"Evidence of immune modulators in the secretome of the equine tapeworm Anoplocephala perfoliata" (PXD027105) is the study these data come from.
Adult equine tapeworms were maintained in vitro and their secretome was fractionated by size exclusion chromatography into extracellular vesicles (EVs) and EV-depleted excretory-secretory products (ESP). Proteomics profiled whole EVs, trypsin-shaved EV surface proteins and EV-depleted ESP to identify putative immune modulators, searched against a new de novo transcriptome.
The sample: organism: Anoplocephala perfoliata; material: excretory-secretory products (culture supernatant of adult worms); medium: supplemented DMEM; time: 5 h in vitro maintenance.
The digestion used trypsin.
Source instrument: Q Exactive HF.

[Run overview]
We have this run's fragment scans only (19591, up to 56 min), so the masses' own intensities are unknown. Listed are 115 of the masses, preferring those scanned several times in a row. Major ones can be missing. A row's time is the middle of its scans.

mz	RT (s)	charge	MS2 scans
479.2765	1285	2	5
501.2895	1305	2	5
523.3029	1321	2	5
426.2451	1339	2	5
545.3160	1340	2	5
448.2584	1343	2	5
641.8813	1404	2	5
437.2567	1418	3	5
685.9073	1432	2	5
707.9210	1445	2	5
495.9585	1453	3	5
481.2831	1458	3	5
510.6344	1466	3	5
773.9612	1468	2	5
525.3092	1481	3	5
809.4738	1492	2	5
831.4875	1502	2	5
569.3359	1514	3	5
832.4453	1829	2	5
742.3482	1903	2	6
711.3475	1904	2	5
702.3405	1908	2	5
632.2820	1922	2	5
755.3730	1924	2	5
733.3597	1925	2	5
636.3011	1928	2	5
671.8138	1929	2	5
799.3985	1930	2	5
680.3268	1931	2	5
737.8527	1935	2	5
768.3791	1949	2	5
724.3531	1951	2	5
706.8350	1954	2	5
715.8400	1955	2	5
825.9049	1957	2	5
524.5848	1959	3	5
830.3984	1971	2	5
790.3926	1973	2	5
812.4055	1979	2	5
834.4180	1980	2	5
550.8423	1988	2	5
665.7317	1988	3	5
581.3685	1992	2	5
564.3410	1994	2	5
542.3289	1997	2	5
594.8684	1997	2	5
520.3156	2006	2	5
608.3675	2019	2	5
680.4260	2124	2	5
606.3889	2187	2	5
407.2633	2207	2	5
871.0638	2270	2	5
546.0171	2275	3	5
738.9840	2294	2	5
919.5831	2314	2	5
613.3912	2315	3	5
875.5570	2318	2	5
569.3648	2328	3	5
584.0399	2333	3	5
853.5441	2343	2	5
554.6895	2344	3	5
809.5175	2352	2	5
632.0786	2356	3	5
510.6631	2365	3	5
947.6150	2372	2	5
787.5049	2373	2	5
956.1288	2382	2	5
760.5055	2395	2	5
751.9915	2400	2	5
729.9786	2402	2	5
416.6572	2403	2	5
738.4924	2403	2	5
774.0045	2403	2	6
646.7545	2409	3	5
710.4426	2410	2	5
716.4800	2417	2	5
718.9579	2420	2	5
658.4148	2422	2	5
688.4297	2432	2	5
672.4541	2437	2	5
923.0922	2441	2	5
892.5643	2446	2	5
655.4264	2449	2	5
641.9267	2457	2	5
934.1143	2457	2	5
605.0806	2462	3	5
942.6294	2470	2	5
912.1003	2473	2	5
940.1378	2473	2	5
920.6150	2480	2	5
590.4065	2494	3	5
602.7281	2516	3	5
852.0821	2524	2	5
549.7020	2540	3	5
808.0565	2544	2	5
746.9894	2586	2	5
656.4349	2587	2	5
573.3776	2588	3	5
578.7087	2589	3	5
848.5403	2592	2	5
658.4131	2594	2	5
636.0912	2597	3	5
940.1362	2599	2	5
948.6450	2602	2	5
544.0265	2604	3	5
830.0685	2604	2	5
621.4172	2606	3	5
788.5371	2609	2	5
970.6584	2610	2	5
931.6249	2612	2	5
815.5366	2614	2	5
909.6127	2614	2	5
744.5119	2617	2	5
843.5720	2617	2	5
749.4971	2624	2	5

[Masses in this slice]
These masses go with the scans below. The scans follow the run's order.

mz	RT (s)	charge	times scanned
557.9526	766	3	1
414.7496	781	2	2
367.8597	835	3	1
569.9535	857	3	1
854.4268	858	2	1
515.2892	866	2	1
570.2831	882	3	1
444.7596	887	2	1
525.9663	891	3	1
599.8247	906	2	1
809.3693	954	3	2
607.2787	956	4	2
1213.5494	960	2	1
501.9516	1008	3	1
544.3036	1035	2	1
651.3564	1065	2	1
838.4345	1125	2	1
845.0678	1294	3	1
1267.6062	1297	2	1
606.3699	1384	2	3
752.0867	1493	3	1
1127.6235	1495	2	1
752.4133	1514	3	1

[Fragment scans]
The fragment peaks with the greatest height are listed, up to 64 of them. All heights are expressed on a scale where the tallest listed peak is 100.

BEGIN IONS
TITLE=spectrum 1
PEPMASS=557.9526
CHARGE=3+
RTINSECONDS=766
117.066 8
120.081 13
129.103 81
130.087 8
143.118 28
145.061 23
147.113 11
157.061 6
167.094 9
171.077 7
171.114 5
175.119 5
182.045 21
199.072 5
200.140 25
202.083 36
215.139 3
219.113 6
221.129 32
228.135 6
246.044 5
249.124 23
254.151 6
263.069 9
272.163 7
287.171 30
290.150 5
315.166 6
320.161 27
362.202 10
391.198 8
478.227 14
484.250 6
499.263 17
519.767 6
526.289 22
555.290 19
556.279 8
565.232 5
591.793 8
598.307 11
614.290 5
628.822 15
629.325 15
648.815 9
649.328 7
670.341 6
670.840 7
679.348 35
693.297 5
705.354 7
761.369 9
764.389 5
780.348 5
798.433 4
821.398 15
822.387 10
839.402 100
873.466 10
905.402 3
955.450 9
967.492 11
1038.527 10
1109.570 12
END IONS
Rank 1: SGGITFAAKPQDHSQK - almost certain
Peak identities: y7 = 839.40; y1-H2O = 129.10; b3 = 202.08; y12++ = 679.35; internal TF-CO = 221.13; a4 = 287.17; internal GI-CO = 143.12; internal TFA = 320.16; internal AK = 200.14; internal TF = 249.12; b2 = 145.06; y10++ = 555.29; y4 = 499.26; y11++ 13C = 629.33; y7-H2O = 821.40; y11++ = 628.82; immonium F = 120.08; y10 = 1109.57; y8 = 967.49; y1 = 147.11; y9 = 1038.53; y3 = 362.20; internal TFAA = 391.20; y1-NH3 = 130.09; a2 = 117.07; b8 = 705.35; y12-NH3++ = 670.84; b4 = 315.17; y9++ = 519.77; internal FA = 219.11; y12-H2O++ = 670.34; y8++ = 484.25; internal GGI = 228.14; y14++ = 764.39; y5 = 614.29; internal GI = 171.11; internal PQDHSQ = 693.30; internal FAA = 290.15; internal PQDHS = 565.23; internal IT = 215.14

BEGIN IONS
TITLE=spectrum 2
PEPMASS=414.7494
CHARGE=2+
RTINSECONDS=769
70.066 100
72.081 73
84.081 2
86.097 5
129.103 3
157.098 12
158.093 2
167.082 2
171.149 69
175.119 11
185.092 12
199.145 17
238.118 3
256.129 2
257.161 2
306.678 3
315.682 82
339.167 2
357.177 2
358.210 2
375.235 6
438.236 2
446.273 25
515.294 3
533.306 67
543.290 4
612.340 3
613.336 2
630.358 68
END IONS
Rank 1: VVPSATVR - highly likely
Peak identities: immonium P = 70.07; y6++ = 315.68; immonium V = 72.08; a2 = 171.15; y6 = 630.36; y5 = 533.31; y4 = 446.27; b2 = 199.15; internal PS = 185.09; internal PS-CO = 157.10; y1 = 175.12; y3 = 375.24; y5-H2O = 515.29; internal PSA-H2O = 238.12; y6-H2O++ = 306.68; y6-NH3 = 613.34; internal PS-H2O = 167.08; internal PSAT = 357.18; internal PSA = 256.13; y2-NH3 = 257.16; y1-NH3 = 158.09; y3-NH3 = 358.21

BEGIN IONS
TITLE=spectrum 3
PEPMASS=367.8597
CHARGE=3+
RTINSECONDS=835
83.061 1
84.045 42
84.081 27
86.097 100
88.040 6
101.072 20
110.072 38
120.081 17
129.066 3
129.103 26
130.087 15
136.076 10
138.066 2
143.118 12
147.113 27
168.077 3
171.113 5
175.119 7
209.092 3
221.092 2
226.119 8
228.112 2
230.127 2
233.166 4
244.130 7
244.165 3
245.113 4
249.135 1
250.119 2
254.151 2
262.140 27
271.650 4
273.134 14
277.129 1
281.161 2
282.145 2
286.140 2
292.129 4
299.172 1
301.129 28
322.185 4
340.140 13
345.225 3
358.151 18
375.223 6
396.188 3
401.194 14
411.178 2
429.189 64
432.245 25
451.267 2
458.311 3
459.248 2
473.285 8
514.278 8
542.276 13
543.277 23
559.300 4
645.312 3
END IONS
Rank 1: HYGALQGLDK - almost certain
Peak identities: immonium L/I = 86.10; b4 = 429.19; immonium Q-NH3 = 84.05; immonium H = 110.07; b2 = 301.13; y2 = 262.14; y1 = 147.11; immonium K-NH3 = 84.08; y1-H2O = 129.10; y4 = 432.25; y5-NH3 = 543.28; immonium Q = 101.07; b3 = 358.15; y1-NH3 = 130.09; a2 = 273.13; a4 = 401.19; b3-H2O = 340.14; b5 = 542.28; internal GL-CO = 143.12; immonium Y = 136.08; a5 = 514.28; y2-H2O = 244.13; y3 = 375.22; immonium D = 88.04; internal GL = 171.11; y5-H2O++ = 271.65; internal YGA = 292.13; y2-NH3 = 245.11; internal GA = 129.07; internal YG = 221.09; internal GLD = 286.14; b4-H2O = 411.18; internal LQG = 299.17

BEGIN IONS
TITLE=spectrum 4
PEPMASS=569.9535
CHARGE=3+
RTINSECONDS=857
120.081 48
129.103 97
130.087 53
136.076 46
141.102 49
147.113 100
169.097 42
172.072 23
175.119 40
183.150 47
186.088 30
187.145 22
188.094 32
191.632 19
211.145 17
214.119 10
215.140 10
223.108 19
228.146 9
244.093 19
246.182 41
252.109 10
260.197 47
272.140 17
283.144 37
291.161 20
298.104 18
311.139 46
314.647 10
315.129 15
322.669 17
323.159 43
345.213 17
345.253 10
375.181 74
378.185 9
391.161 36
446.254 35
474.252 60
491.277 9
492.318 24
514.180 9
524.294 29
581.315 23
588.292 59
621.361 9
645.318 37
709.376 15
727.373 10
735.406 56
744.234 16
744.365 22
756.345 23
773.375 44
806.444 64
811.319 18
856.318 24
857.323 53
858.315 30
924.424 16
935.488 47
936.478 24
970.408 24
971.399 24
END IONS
Rank 1: RAM[Oxidation]VNGQEANEFVVK - almost certain
Peak identities: y1 = 147.11; y1-H2O = 129.10; b3 = 375.18; y7 = 806.44; b4 = 474.25; b5 = 588.29; y6 = 735.41; y1-NH3 = 130.09; immonium F = 120.08; y8 = 935.49; b7 = 773.38; b6++ = 323.16; y2 = 246.18; b6 = 645.32; internal NEF = 391.16; a4 = 446.25; b3++ = 188.09; internal GQ = 186.09; b5-CH4SO = 524.29; y4 = 492.32; b7-NH3 = 756.35; internal NG = 172.07; b6-CH4SO = 581.32; internal NE = 244.09; b7-CH4SO = 709.38; internal GQE = 315.13; b6-NH3++ = 314.65; y3 = 345.25; internal VN = 214.12; b7-H2O++ = 378.19; y5 = 621.36; b2 = 228.15

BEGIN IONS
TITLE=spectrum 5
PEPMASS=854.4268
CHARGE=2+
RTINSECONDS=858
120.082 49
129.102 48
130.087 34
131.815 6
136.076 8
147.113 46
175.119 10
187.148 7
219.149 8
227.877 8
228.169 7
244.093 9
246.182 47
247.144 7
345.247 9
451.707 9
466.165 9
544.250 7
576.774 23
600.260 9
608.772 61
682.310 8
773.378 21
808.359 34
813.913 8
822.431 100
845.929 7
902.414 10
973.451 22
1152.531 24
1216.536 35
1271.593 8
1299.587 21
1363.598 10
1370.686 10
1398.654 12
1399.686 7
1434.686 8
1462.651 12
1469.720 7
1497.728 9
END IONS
The same neutral mass as scan 4, at another charge and at about the same time. The peaks in common include that scan's b7, y1, y2 and y3.
Rank 1: RAM[Oxidation]VNGQEANEFVVK - almost certain
Peak identities: p-CH4SO++ = 822.43; b11++ = 608.77; immonium F = 120.08; y1-H2O = 129.10; y2 = 246.18; y1 = 147.11; b11 = 1216.54; y1-NH3 = 130.09; b11-CH4SO = 1152.53; b9 = 973.45; b7 = 773.38; b13 = 1462.65; b8 = 902.41; b12 = 1363.60; internal NE = 244.09; b8++ = 451.71; b11-NH3++ = 600.26; y3 = 345.25; b12++ = 682.31; a13 = 1434.69; internal FV-CO = 219.15; p-NH3++ = 845.93; b10++ = 544.25; internal FV = 247.14; y2-H2O = 228.17

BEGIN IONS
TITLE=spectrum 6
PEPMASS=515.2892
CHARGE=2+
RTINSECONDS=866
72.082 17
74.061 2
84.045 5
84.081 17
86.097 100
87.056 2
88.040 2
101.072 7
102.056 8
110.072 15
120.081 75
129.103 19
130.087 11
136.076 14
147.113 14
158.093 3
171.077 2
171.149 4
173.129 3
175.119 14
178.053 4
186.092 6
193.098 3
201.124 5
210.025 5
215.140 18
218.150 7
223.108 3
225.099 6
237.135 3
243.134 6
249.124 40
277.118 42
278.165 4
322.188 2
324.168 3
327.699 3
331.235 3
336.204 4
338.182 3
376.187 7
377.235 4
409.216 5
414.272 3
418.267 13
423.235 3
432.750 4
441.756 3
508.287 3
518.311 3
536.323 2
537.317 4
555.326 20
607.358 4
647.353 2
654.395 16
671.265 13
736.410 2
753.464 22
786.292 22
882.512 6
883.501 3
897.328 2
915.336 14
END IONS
Rank 1: FEVVHSLAK - almost certain
Peak identities: immonium L/I = 86.10; immonium F = 120.08; b2 = 277.12; a2 = 249.12; y7 = 753.46; y5 = 555.33; y1-H2O = 129.10; immonium K-NH3 = 84.08; immonium V = 72.08; y6 = 654.40; immonium H = 110.07; y1 = 147.11; y4 = 418.27; y1-NH3 = 130.09; immonium E = 102.06; y2 = 218.15; b3 = 376.19; y8 = 882.51; internal HS = 225.10; immonium E-H2O = 84.05; y2-NH3 = 201.12; y8-H2O++ = 432.75; y7++ = 377.24; internal VVH = 336.20; y5-H2O = 537.32; y5++ = 278.17; internal VVHS = 423.24; internal VH = 237.14; y6++ = 327.70; internal HSL = 338.18; y3 = 331.24; y8++ = 441.76; internal VHS = 324.17

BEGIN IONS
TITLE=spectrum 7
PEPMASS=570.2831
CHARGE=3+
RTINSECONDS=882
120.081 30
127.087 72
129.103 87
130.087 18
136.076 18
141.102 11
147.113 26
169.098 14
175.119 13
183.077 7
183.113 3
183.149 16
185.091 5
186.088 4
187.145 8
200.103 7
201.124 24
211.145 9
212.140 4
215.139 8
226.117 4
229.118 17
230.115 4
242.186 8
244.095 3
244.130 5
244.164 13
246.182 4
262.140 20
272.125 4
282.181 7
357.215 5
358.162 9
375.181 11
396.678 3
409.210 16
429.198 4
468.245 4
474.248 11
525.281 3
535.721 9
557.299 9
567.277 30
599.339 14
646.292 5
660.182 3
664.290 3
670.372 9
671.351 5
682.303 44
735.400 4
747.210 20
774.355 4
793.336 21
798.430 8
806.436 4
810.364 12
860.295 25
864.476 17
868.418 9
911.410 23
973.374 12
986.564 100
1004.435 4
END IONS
Against scan 5, this peptide measures about 0.99 Da heavier. Shared peaks include that scan's y1 and y2. Moved by the same mass: that scan's b7 to 774.36.
Rank 1: RAM[Oxidation]VN[Deamidated]GQEANEFVVK - highly likely
Peak identities: y1-H2O = 129.10; immonium F = 120.08; y1 = 147.11; y1-NH3 = 130.09; b4-NH3++ = 229.12; b4 = 474.25; b3 = 375.18; b6 = 646.29; y6 = 735.40; b7 = 774.36; y8++ = 468.25; y2 = 246.18; y7 = 806.44

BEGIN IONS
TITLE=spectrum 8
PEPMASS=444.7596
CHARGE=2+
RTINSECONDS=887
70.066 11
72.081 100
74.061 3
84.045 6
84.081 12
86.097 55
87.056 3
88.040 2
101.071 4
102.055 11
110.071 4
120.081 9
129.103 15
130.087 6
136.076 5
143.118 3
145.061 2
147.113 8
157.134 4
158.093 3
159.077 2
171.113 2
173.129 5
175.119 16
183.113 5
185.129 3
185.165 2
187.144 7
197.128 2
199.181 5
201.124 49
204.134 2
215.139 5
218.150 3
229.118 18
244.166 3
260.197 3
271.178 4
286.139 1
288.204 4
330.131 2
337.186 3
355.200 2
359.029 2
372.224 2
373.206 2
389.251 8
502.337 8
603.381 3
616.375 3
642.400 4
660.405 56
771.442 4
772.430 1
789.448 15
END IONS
Rank 1: not identified

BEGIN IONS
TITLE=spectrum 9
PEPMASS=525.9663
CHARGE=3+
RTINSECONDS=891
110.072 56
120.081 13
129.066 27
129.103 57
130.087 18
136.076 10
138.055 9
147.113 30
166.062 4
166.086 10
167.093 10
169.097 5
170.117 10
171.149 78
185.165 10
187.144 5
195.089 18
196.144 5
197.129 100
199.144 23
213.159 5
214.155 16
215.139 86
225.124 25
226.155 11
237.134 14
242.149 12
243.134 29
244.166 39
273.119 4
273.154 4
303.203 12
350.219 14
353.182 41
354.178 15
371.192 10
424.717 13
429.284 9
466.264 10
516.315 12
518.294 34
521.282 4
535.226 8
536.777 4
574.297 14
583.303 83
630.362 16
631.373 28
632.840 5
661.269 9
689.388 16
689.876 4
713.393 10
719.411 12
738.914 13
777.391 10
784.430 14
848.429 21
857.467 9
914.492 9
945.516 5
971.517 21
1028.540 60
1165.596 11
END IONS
Rank 1: VVLVHGGGPEISQGVK - almost certain
Peak identities: internal EI-CO = 215.14; y12++ = 583.30; a2 = 171.15; y11 = 1028.54; y1-H2O = 129.10; immonium H = 110.07; y5 = 518.29; y1 = 147.11; internal EI = 243.13; y6 = 631.37; internal EI-H2O = 225.12; b2 = 199.14; y10 = 971.52; y1-NH3 = 130.09; internal HG = 195.09; internal LVH = 350.22; y12-H2O++ = 574.30; internal VH = 237.13; y15++ = 738.91; y3 = 303.20; y12 = 1165.60; internal HG-CO = 167.09; internal VL-CO = 185.17; y9 = 914.49; y8 = 857.47; y13++ = 632.84; b10 = 945.52; internal VL = 213.16; internal SQG = 273.12

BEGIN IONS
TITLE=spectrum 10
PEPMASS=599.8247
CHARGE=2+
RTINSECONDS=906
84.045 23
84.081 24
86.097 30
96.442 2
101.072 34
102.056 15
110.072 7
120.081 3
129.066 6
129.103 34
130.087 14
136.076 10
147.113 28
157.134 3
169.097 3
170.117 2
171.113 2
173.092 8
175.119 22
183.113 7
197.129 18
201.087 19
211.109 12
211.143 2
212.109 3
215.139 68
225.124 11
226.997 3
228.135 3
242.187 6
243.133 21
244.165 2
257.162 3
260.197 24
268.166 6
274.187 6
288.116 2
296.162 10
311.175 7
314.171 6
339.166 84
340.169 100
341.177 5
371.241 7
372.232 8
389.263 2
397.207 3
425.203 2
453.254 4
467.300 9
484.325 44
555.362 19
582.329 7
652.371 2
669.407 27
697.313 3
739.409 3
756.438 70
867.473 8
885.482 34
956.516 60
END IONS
Rank 1: ELAESNAPLVR - almost certain
Peak identities: y7 = 756.44; a2 = 215.14; y9 = 956.52; y4 = 484.33; y8 = 885.48; immonium L/I = 86.10; y6 = 669.41; immonium E-H2O = 84.05; y1 = 175.12; b2 = 243.13; y5 = 555.36; internal AE = 201.09; a1 = 102.06; b2-H2O = 225.12; b3-H2O = 296.16; y4-NH3 = 467.30; y8-H2O = 867.47; internal AE-CO = 173.09; y2 = 274.19; b3 = 314.17; y7-NH3 = 739.41; y2-NH3 = 257.16; b7-H2O = 697.31; internal AP = 169.10; internal PL = 211.14; b4-H2O = 425.20

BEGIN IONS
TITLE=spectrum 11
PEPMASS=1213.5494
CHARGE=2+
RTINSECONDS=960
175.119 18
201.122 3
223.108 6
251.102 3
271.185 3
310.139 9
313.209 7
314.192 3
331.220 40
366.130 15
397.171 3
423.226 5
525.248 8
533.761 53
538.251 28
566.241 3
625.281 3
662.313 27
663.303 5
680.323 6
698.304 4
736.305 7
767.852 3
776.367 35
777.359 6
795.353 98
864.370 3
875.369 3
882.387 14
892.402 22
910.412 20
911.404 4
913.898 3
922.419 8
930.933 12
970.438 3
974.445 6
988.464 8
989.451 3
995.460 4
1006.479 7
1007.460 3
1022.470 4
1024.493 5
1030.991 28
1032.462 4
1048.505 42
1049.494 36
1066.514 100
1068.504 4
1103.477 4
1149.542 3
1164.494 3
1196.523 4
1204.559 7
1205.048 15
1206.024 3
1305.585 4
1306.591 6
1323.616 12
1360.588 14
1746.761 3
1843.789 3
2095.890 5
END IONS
Rank 1: SYDISPPDLDAADPNSAHNDRR - almost certain
Peak identities: y9 = 1066.51; y9-H2O = 1048.51; y2 = 331.22; y9-NH3 = 1049.49; y14++ = 776.37; y19++ = 1030.99; a5 = 538.25; y12++ = 662.31; y1 = 175.12; p-NH3++ = 1205.05; b3 = 366.13; b13 = 1360.59; y12 = 1323.62; y17++ = 930.93; internal PPD = 310.14; y17-NH3++ = 922.42; b9 = 988.46; p-H2O++ = 1204.56; y2-H2O = 313.21; y12-NH3 = 1306.59; y18++ = 974.45; y5-NH3 = 680.32; a2 = 223.11; internal PPDL = 423.23; b6 = 663.30; b20 = 2095.89; y19-NH3++ = 1022.47; b2 = 251.10; y2-NH3 = 314.19; internal IS = 201.12; b5 = 566.24; y16-NH3 = 1746.76; b8 = 875.37; y14-NH3++ = 767.85; internal SPPD = 397.17

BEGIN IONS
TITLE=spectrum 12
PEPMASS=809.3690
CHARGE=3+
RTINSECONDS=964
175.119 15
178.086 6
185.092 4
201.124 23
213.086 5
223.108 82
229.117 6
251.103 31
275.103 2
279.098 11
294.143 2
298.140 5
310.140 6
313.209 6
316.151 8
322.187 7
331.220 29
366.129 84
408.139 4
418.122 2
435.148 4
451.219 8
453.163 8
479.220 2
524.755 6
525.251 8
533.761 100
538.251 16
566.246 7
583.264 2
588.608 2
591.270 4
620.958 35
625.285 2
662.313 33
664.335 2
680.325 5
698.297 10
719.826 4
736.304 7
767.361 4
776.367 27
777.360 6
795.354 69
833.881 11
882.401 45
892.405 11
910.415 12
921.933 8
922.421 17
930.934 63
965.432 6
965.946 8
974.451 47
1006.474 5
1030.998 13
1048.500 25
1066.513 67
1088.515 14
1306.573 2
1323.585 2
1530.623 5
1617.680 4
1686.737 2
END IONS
The same neutral mass as scan 11, at another charge and at about the same time. Recurring here: that scan's y1, y2, y9, y12++, y14++, y17++, y18++ and y19++.
Rank 1: SYDISPPDLDAADPNSAHNDRR - almost certain
Peak identities: y9++ = 533.76; b3 = 366.13; a2 = 223.11; y9 = 1066.51; y17++ = 930.93; y18++ = 974.45; y16++ = 882.40; y12++ = 662.31; b2 = 251.10; y2 = 331.22; y14++ = 776.37; y9-H2O = 1048.50; internal IS = 201.12; y17-NH3++ = 922.42; a5 = 538.25; y1 = 175.12; y20++ = 1088.52; y19++ = 1031.00; internal YD = 279.10; y15++ = 833.88; y9-NH3++ = 525.25; internal DIS = 316.15; y17-H2O++ = 921.93; b5 = 566.25; internal DI = 229.12; internal PPD = 310.14; y2-H2O = 313.21; y9-H2O++ = 524.76; internal DIS-H2O = 298.14; y5-NH3 = 680.33; internal PD = 213.09; y13++ = 719.83; internal SP = 185.09; y14-H2O++ = 767.36; y10++ = 591.27

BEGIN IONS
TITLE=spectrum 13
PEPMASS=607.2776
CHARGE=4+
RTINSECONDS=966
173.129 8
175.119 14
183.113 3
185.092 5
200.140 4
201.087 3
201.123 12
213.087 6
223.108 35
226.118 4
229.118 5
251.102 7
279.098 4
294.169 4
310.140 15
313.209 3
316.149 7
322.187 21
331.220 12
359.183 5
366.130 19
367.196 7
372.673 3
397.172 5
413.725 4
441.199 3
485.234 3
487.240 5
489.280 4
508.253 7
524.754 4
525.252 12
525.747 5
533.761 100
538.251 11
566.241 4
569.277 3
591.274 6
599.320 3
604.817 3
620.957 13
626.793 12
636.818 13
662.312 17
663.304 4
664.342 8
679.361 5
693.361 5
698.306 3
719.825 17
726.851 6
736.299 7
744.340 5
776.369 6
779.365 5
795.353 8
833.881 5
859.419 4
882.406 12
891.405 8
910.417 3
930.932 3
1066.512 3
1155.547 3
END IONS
Same neutral mass as scan 11, at another charge and at about the same time. The peaks in common include scan 11's b5, b6, y1, y2, y9, y12++, y14++ and y17++.
Rank 1: SYDISPPDLDAADPNSAHNDRR - almost certain
Peak identities: y9++ = 533.76; a2 = 223.11; b3 = 366.13; y13++ = 719.83; y12++ = 662.31; internal PPD = 310.14; y1 = 175.12; y17+++ = 620.96; internal IS = 201.12; y16++ = 882.41; y9-NH3++ = 525.25; y11++ = 626.79; y2 = 331.22; a5 = 538.25; internal IS-CO = 173.13; b2 = 251.10; internal DIS = 316.15; internal PD = 213.09; y14++ = 776.37; y10++ = 591.27; internal SP = 185.09; y15++ = 833.88; internal SPPD = 397.17; internal DI = 229.12; y9-H2O++ = 524.75; b5 = 566.24; b6 = 663.30; internal YD = 279.10; y9 = 1066.51; internal PDLD = 441.20; internal IS-H2O = 183.11; y8++ = 485.23; y2-H2O = 313.21; y17++ = 930.93

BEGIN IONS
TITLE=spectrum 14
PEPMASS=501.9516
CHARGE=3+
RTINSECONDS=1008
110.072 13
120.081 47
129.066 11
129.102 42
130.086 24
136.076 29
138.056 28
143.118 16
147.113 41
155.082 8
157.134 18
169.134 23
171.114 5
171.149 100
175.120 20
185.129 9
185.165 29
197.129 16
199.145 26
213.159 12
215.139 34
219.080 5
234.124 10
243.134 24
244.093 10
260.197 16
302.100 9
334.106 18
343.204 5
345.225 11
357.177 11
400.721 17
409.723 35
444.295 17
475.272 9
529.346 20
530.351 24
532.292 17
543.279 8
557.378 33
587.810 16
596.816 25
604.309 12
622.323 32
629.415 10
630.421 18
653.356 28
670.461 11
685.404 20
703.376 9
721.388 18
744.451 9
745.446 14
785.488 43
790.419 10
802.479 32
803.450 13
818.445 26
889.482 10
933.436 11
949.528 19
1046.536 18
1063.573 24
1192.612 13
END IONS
Rank 1: VVIENFGDKEILK - almost certain
Peak identities: a2 = 171.15; immonium F = 120.08; y1-H2O = 129.10; y1 = 147.11; y7 = 802.48; y11++ = 653.36; b2 = 199.15; y10++ = 596.82; y1-NH3 = 130.09; y9 = 1063.57; y8 = 949.53; y5 = 630.42; y9++ = 532.29; y10-H2O++ = 587.81; y2 = 260.20; y6 = 745.45; y10 = 1192.61; internal IEN = 357.18; y8++ = 475.27

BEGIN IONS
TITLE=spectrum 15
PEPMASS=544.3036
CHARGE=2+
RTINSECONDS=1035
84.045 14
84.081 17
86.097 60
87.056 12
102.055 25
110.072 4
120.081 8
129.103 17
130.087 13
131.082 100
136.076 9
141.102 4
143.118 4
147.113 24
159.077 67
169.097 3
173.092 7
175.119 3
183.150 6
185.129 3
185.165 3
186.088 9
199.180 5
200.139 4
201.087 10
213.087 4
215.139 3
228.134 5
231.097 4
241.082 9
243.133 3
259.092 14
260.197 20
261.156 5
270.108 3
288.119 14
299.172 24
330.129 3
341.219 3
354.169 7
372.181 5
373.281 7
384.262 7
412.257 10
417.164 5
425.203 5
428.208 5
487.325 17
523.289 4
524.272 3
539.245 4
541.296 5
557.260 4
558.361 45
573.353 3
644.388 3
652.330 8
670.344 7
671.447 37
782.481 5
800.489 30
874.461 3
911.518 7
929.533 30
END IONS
Rank 1: SAEELANIIK - almost certain
Peak identities: a2 = 131.08; b2 = 159.08; immonium L/I = 86.10; y5 = 558.36; y6 = 671.45; y7 = 800.49; y8 = 929.53; immonium E = 102.06; internal LAN = 299.17; y1 = 147.11; y2 = 260.20; y1-H2O = 129.10; immonium K-NH3 = 84.08; y4 = 487.33; internal EE = 259.09; b3 = 288.12; immonium E-H2O = 84.05; y1-NH3 = 130.09; immonium N = 87.06; internal AE = 201.09; internal LANI = 412.26; internal AN = 186.09; internal EE-H2O = 241.08; internal AE-CO = 173.09; y8-H2O = 911.52; y3 = 373.28; internal NI = 228.13; y7-H2O = 782.48; b4 = 417.16; internal NI-CO = 200.14; internal EE-CO = 231.10; internal EL = 243.13; internal AEE = 330.13; internal EL-CO = 215.14; internal NII = 341.22; internal LA = 185.13; b3-H2O = 270.11

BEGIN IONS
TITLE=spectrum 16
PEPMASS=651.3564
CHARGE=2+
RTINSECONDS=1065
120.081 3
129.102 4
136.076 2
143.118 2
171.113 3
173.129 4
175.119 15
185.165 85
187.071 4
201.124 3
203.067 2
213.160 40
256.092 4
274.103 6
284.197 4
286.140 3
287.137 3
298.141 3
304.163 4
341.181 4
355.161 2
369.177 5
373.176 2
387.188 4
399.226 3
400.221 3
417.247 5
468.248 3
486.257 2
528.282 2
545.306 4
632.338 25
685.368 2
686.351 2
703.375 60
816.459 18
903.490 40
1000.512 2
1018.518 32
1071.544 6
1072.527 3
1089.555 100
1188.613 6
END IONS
Rank 1: LVADSIASQLER - almost certain
Peak identities: y10 = 1089.56; a2 = 185.17; y6 = 703.38; y8 = 903.49; b2 = 213.16; y9 = 1018.52; y5 = 632.34; y7 = 816.46; y1 = 175.12; y10-H2O = 1071.54; y11 = 1188.61; internal ADS = 274.10; y3 = 417.25; b3 = 284.20; internal ADSI = 387.19; internal SI-CO = 173.13; internal ADS-H2O = 256.09; y4 = 545.31; y2 = 304.16; internal AD = 187.07; y3-NH3 = 400.22; internal VAD = 286.14; y10-NH3 = 1072.53; b4 = 399.23; b5-H2O = 468.25; y2-NH3 = 287.14; internal SI = 201.12; internal VA = 171.11; y9-H2O = 1000.51; b5 = 486.26; y4-NH3 = 528.28; y6-H2O = 685.37; y6-NH3 = 686.35; internal VA-CO = 143.12; internal DS = 203.07

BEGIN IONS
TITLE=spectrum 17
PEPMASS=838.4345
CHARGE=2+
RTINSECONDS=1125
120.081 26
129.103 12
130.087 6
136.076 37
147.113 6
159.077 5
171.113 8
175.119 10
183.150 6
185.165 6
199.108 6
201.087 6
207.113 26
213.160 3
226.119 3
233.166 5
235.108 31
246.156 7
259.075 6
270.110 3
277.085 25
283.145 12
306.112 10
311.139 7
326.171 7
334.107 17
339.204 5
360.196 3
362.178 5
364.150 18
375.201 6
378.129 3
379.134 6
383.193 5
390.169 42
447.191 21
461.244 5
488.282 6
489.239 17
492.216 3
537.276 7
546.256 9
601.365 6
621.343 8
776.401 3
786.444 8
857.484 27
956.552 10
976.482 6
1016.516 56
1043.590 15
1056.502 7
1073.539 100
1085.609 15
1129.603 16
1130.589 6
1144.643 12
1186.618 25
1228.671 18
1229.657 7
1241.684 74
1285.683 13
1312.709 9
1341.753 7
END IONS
Rank 1: YAEAPTSVANAIIEAR - almost certain
Peak identities: y12 = 1241.68; immonium Y = 136.08; b2 = 235.11; y8 = 857.48; a2 = 207.11; b3 = 364.15; y10 = 1043.59; y11 = 1144.64; y1 = 175.12; y9 = 956.55; y13 = 1312.71; y12++ = 621.34; y7 = 786.44; y2 = 246.16; y3 = 375.20; y4 = 488.28; y5 = 601.37

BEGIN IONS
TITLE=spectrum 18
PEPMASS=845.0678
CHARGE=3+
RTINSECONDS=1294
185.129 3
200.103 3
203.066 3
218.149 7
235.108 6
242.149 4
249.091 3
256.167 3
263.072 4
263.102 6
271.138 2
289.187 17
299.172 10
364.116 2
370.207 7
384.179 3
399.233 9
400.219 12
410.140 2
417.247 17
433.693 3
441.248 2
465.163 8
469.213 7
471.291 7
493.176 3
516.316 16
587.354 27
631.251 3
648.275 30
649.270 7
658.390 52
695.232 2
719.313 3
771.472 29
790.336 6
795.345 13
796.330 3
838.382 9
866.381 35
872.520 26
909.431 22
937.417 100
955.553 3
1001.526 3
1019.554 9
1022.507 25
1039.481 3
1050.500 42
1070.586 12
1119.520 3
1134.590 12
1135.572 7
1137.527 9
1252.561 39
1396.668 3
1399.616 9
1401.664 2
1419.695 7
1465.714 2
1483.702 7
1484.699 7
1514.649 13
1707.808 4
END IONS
Rank 1: FRDNDFAAISDFDM[Oxidation]TLAAVQAAK - almost certain
Peak identities: b8 = 937.42; y7 = 658.39; b9 = 1050.50; b11 = 1252.56; b7 = 866.38; b5 = 648.28; y8 = 771.47; y6 = 587.35; y9 = 872.52; a9 = 1022.51; y3 = 289.19; y4 = 417.25; y5 = 516.32; b6 = 795.35; b13 = 1514.65; y11 = 1134.59; y4-NH3 = 400.22; y11-CH4SO = 1070.59; internal AVQ = 299.17; y10 = 1019.55; a7 = 838.38; b12 = 1399.62; y4-H2O = 399.23; b10 = 1137.53; internal SDFD = 465.16; y2 = 218.15; internal AAVQ = 370.21; y14 13C = 1484.70; b8++ = 469.21; y14 = 1483.70; internal DF = 263.10; internal DF-CO = 235.11; internal DM[Oxidation] = 263.07; internal AAV = 242.15; y13 = 1396.67; internal QA = 200.10; b10-H2O = 1119.52; b7++ = 433.69; internal SD = 203.07; y10-CH4SO = 955.55; internal AI = 185.13; b5-NH3 = 631.25; internal AAI = 256.17; internal M[Oxidation]T = 249.09; internal DM[Oxidation]T = 364.12; y14-H2O = 1465.71; internal FDM[Oxidation] = 410.14; internal QAA = 271.14

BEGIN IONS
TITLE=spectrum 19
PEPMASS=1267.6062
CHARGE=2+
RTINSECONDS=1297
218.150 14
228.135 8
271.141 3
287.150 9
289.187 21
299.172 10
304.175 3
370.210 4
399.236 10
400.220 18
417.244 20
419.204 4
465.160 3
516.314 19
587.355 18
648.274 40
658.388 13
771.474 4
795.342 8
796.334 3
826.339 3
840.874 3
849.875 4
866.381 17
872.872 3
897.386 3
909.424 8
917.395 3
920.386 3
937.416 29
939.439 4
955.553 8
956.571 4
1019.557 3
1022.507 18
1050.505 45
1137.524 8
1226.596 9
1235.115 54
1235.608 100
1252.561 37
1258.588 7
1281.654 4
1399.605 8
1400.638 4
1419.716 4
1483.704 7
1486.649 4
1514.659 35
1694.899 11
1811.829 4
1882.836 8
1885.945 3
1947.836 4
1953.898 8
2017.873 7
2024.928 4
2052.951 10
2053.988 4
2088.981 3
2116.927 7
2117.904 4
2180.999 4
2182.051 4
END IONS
Rank 1: FRDNDFAAISDFDM[Oxidation]TLAAVQAAK via the M+1 peak - almost certain
Peak identities: p-CH4SO++ 13C = 1235.61; p-CH4SO++ = 1235.12; b9 = 1050.51; b5 = 648.27; b11 = 1252.56; b13 = 1514.66; b8 = 937.42; y3 = 289.19; y4 = 417.24; y5 = 516.31; y6 = 587.36; a9 = 1022.51; y4-NH3 = 400.22; b7 = 866.38; y2 = 218.15; y7 = 658.39; y4-H2O = 399.24; internal AVQ = 299.17; b2-NH3 = 287.15; b6 = 795.34; b18-CH4SO = 1953.90; y10-CH4SO = 955.55; a8 = 909.42; b10 = 1137.52; internal VQ = 228.14; b18 = 2017.87; y14 = 1483.70; p-NH3++ = 1258.59; y14-CH4SO = 1419.72; y12 = 1281.65; internal AAVQ = 370.21; b16-CH4SO = 1811.83; y8 = 771.47; b3 = 419.20; y10 = 1019.56; y18 = 1885.95; internal QAA = 271.14; b15-H2O++ = 872.87; b8-NH3 = 920.39; b2 = 304.18; internal SDFD = 465.16

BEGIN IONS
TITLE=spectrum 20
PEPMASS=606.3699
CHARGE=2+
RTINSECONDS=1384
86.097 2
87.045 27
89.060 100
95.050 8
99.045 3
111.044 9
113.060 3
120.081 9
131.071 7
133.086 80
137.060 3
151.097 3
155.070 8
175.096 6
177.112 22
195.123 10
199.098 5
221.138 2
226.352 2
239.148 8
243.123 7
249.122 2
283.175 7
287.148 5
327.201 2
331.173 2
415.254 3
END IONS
Rank 1: unassigned

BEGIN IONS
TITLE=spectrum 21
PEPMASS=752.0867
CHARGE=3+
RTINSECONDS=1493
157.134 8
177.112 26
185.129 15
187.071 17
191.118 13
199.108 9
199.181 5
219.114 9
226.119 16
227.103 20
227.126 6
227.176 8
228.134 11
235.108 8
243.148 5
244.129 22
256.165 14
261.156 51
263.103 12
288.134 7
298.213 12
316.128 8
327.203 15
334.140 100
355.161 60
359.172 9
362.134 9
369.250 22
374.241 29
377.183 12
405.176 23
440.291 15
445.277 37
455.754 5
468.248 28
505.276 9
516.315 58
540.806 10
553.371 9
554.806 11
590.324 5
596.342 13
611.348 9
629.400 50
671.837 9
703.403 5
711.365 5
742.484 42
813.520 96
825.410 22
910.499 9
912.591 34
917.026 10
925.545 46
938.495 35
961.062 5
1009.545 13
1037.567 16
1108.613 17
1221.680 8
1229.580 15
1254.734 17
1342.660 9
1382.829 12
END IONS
Rank 1: ADFAPEQLKDNLVALLAALNK - almost certain
Peak identities: b3 = 334.14; y8 = 813.52; internal PEQ = 355.16; y5 = 516.32; y2 = 261.16; y6 = 629.40; y17++ = 925.55; y7 = 742.48; y4 = 445.28; y9 = 912.59; y3 = 374.24; internal PEQL = 468.25; b4 = 405.18; internal ALLA = 369.25; y2-NH3 = 244.13; internal PE = 227.10; y12 = 1254.73; b2 = 187.07; internal NLV = 327.20; b11 = 1229.58; internal AL = 185.13; internal LAA = 256.17; internal FA-CO = 191.12; internal PEQLK = 596.34; a4 = 377.18; internal DF = 263.10; internal ALL = 298.21; y13 = 1382.83; internal NL = 228.13; y17-NH3++ = 917.03; b12++ = 671.84; internal FA = 219.11; internal PE-CO = 199.11; b12 = 1342.66; b3-H2O = 316.13; internal DF-CO = 235.11; internal LL = 227.18; internal AL-CO = 157.13; y18++ = 961.06; y2-H2O = 243.15; internal LL-CO = 199.18; internal PEQLKD = 711.37

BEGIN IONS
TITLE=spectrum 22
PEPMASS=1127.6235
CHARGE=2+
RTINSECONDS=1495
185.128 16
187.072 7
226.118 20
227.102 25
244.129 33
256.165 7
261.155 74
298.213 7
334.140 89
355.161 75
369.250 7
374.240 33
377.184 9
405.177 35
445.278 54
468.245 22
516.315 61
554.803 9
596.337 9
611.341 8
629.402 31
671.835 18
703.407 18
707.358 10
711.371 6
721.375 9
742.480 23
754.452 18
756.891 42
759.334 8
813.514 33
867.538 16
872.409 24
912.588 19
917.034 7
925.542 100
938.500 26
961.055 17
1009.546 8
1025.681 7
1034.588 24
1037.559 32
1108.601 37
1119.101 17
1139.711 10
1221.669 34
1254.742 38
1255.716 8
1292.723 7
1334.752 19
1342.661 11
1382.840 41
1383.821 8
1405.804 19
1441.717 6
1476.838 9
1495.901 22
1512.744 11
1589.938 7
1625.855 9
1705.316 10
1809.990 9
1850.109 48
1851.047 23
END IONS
The same neutral mass as scan 21, at another charge and at about the same time. The peaks in common include scan 21's y6, y7, y8, y9, y12, y13, y17++ and y18++.
Rank 1: ADFAPEQLKDNLVALLAALNK - almost certain
Peak identities: y17++ = 925.54; b3 = 334.14; internal PEQ = 355.16; y2 = 261.16; y5 = 516.32; y4 = 445.28; y17 = 1850.11; b14++ = 756.89; y13 = 1382.84; y12 = 1254.74; b4 = 405.18; y2-NH3 = 244.13; y3 = 374.24; y8 = 813.51; y6 = 629.40; internal PE = 227.10; b8 = 872.41; y19++ = 1034.59; y7 = 742.48; y14 = 1495.90; internal PEQL = 468.25; y9 = 912.59; b12++ = 671.84; p-NH3++ = 1119.10; y18++ = 961.06; internal AL = 185.13; b14 = 1512.74; b12 = 1342.66; y11 = 1139.71; a4 = 377.18; b13++ = 721.38; b17 = 1809.99; b15 = 1625.86; internal PEQLK = 596.34; b7 = 759.33; y17-NH3++ = 917.03; internal ALL = 298.21; internal ALLA = 369.25; internal LAA = 256.17; y10 = 1025.68; b2 = 187.07; b13 = 1441.72; internal PEQLKD = 711.37

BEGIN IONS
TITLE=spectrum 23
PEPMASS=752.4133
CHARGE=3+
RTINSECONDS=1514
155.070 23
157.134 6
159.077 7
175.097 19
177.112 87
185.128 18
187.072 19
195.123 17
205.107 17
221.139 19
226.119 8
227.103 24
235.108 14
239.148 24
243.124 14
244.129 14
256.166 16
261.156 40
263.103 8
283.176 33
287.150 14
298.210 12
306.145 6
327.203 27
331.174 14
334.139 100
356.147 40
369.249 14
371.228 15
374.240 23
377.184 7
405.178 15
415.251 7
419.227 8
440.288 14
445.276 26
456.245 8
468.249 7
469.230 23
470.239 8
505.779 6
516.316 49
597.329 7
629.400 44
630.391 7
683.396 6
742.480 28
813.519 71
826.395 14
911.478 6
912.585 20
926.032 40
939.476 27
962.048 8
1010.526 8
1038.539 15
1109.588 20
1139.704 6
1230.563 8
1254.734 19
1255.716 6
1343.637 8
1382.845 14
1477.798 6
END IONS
Against scan 21, this peptide measures about 0.98 Da heavier. Shared peaks include that scan's y4, y5, y6, y7, y8, y9, y12 and y13. Shifted by that mass, divided by the ion's charge: that scan's b11 to 1230.56, b12 to 1343.64, y17++ to 926.03.
Rank 1: ADFAPEQ[Deamidated]LKDNLVALLAALNK - highly likely; or ADFAPEQLKDN[Deamidated]LVALLAALNK - less likely
Peak identities (first sequence): b3 = 334.14; y8 = 813.52; y5 = 516.32; y6 = 629.40; internal PEQ[Deamidated] = 356.15; y2 = 261.16; y17++ = 926.03; y7 = 742.48; internal NLV = 327.20; y4 = 445.28; internal PE = 227.10; y3 = 374.24; internal PEQ[Deamidated]L = 469.23; y9 = 912.59; y12 = 1254.73; b2 = 187.07; internal AL = 185.13; internal LAA = 256.17; b4 = 405.18; internal Q[Deamidated]LK = 371.23; internal DF-CO = 235.11; y2-NH3 = 244.13; internal ALLA = 369.25; y13 = 1382.85; internal ALL = 298.21; b11 = 1230.56; internal DF = 263.10; b12 = 1343.64; a4 = 377.18; a2 = 159.08; internal AL-CO = 157.13; a3 = 306.15; y13-NH3++ = 683.40; y11 = 1139.70

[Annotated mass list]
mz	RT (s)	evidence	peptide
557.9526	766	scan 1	SGGITFAAKPQDHSQK
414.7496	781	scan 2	VVPSATVR
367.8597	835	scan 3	HYGALQGLDK
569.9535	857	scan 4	RAM[Oxidation]VNGQEANEFVVK
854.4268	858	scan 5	RAM[Oxidation]VNGQEANEFVVK
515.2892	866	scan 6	FEVVHSLAK
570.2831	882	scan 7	RAM[Oxidation]VN[Deamidated]GQEANEFVVK
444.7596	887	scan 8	unknown
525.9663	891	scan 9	VVLVHGGGPEISQGVK
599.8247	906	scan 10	ELAESNAPLVR
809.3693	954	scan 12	SYDISPPDLDAADPNSAHNDRR
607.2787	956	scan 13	SYDISPPDLDAADPNSAHNDRR
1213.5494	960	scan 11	SYDISPPDLDAADPNSAHNDRR
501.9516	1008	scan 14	VVIENFGDKEILK
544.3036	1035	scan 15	SAEELANIIK
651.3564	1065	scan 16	LVADSIASQLER
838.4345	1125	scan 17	YAEAPTSVANAIIEAR
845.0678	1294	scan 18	FRDNDFAAISDFDM[Oxidation]TLAAVQAAK
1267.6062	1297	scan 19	FRDNDFAAISDFDM[Oxidation]TLAAVQAAK via the M+1 peak
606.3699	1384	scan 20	probably a PEG-type polymer or detergent, in a series with steps of C2H4O
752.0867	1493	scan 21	ADFAPEQLKDNLVALLAALNK
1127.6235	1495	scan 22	ADFAPEQLKDNLVALLAALNK
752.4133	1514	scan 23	ADFAPEQ[Deamidated]LKDNLVALLAALNK (site uncertain)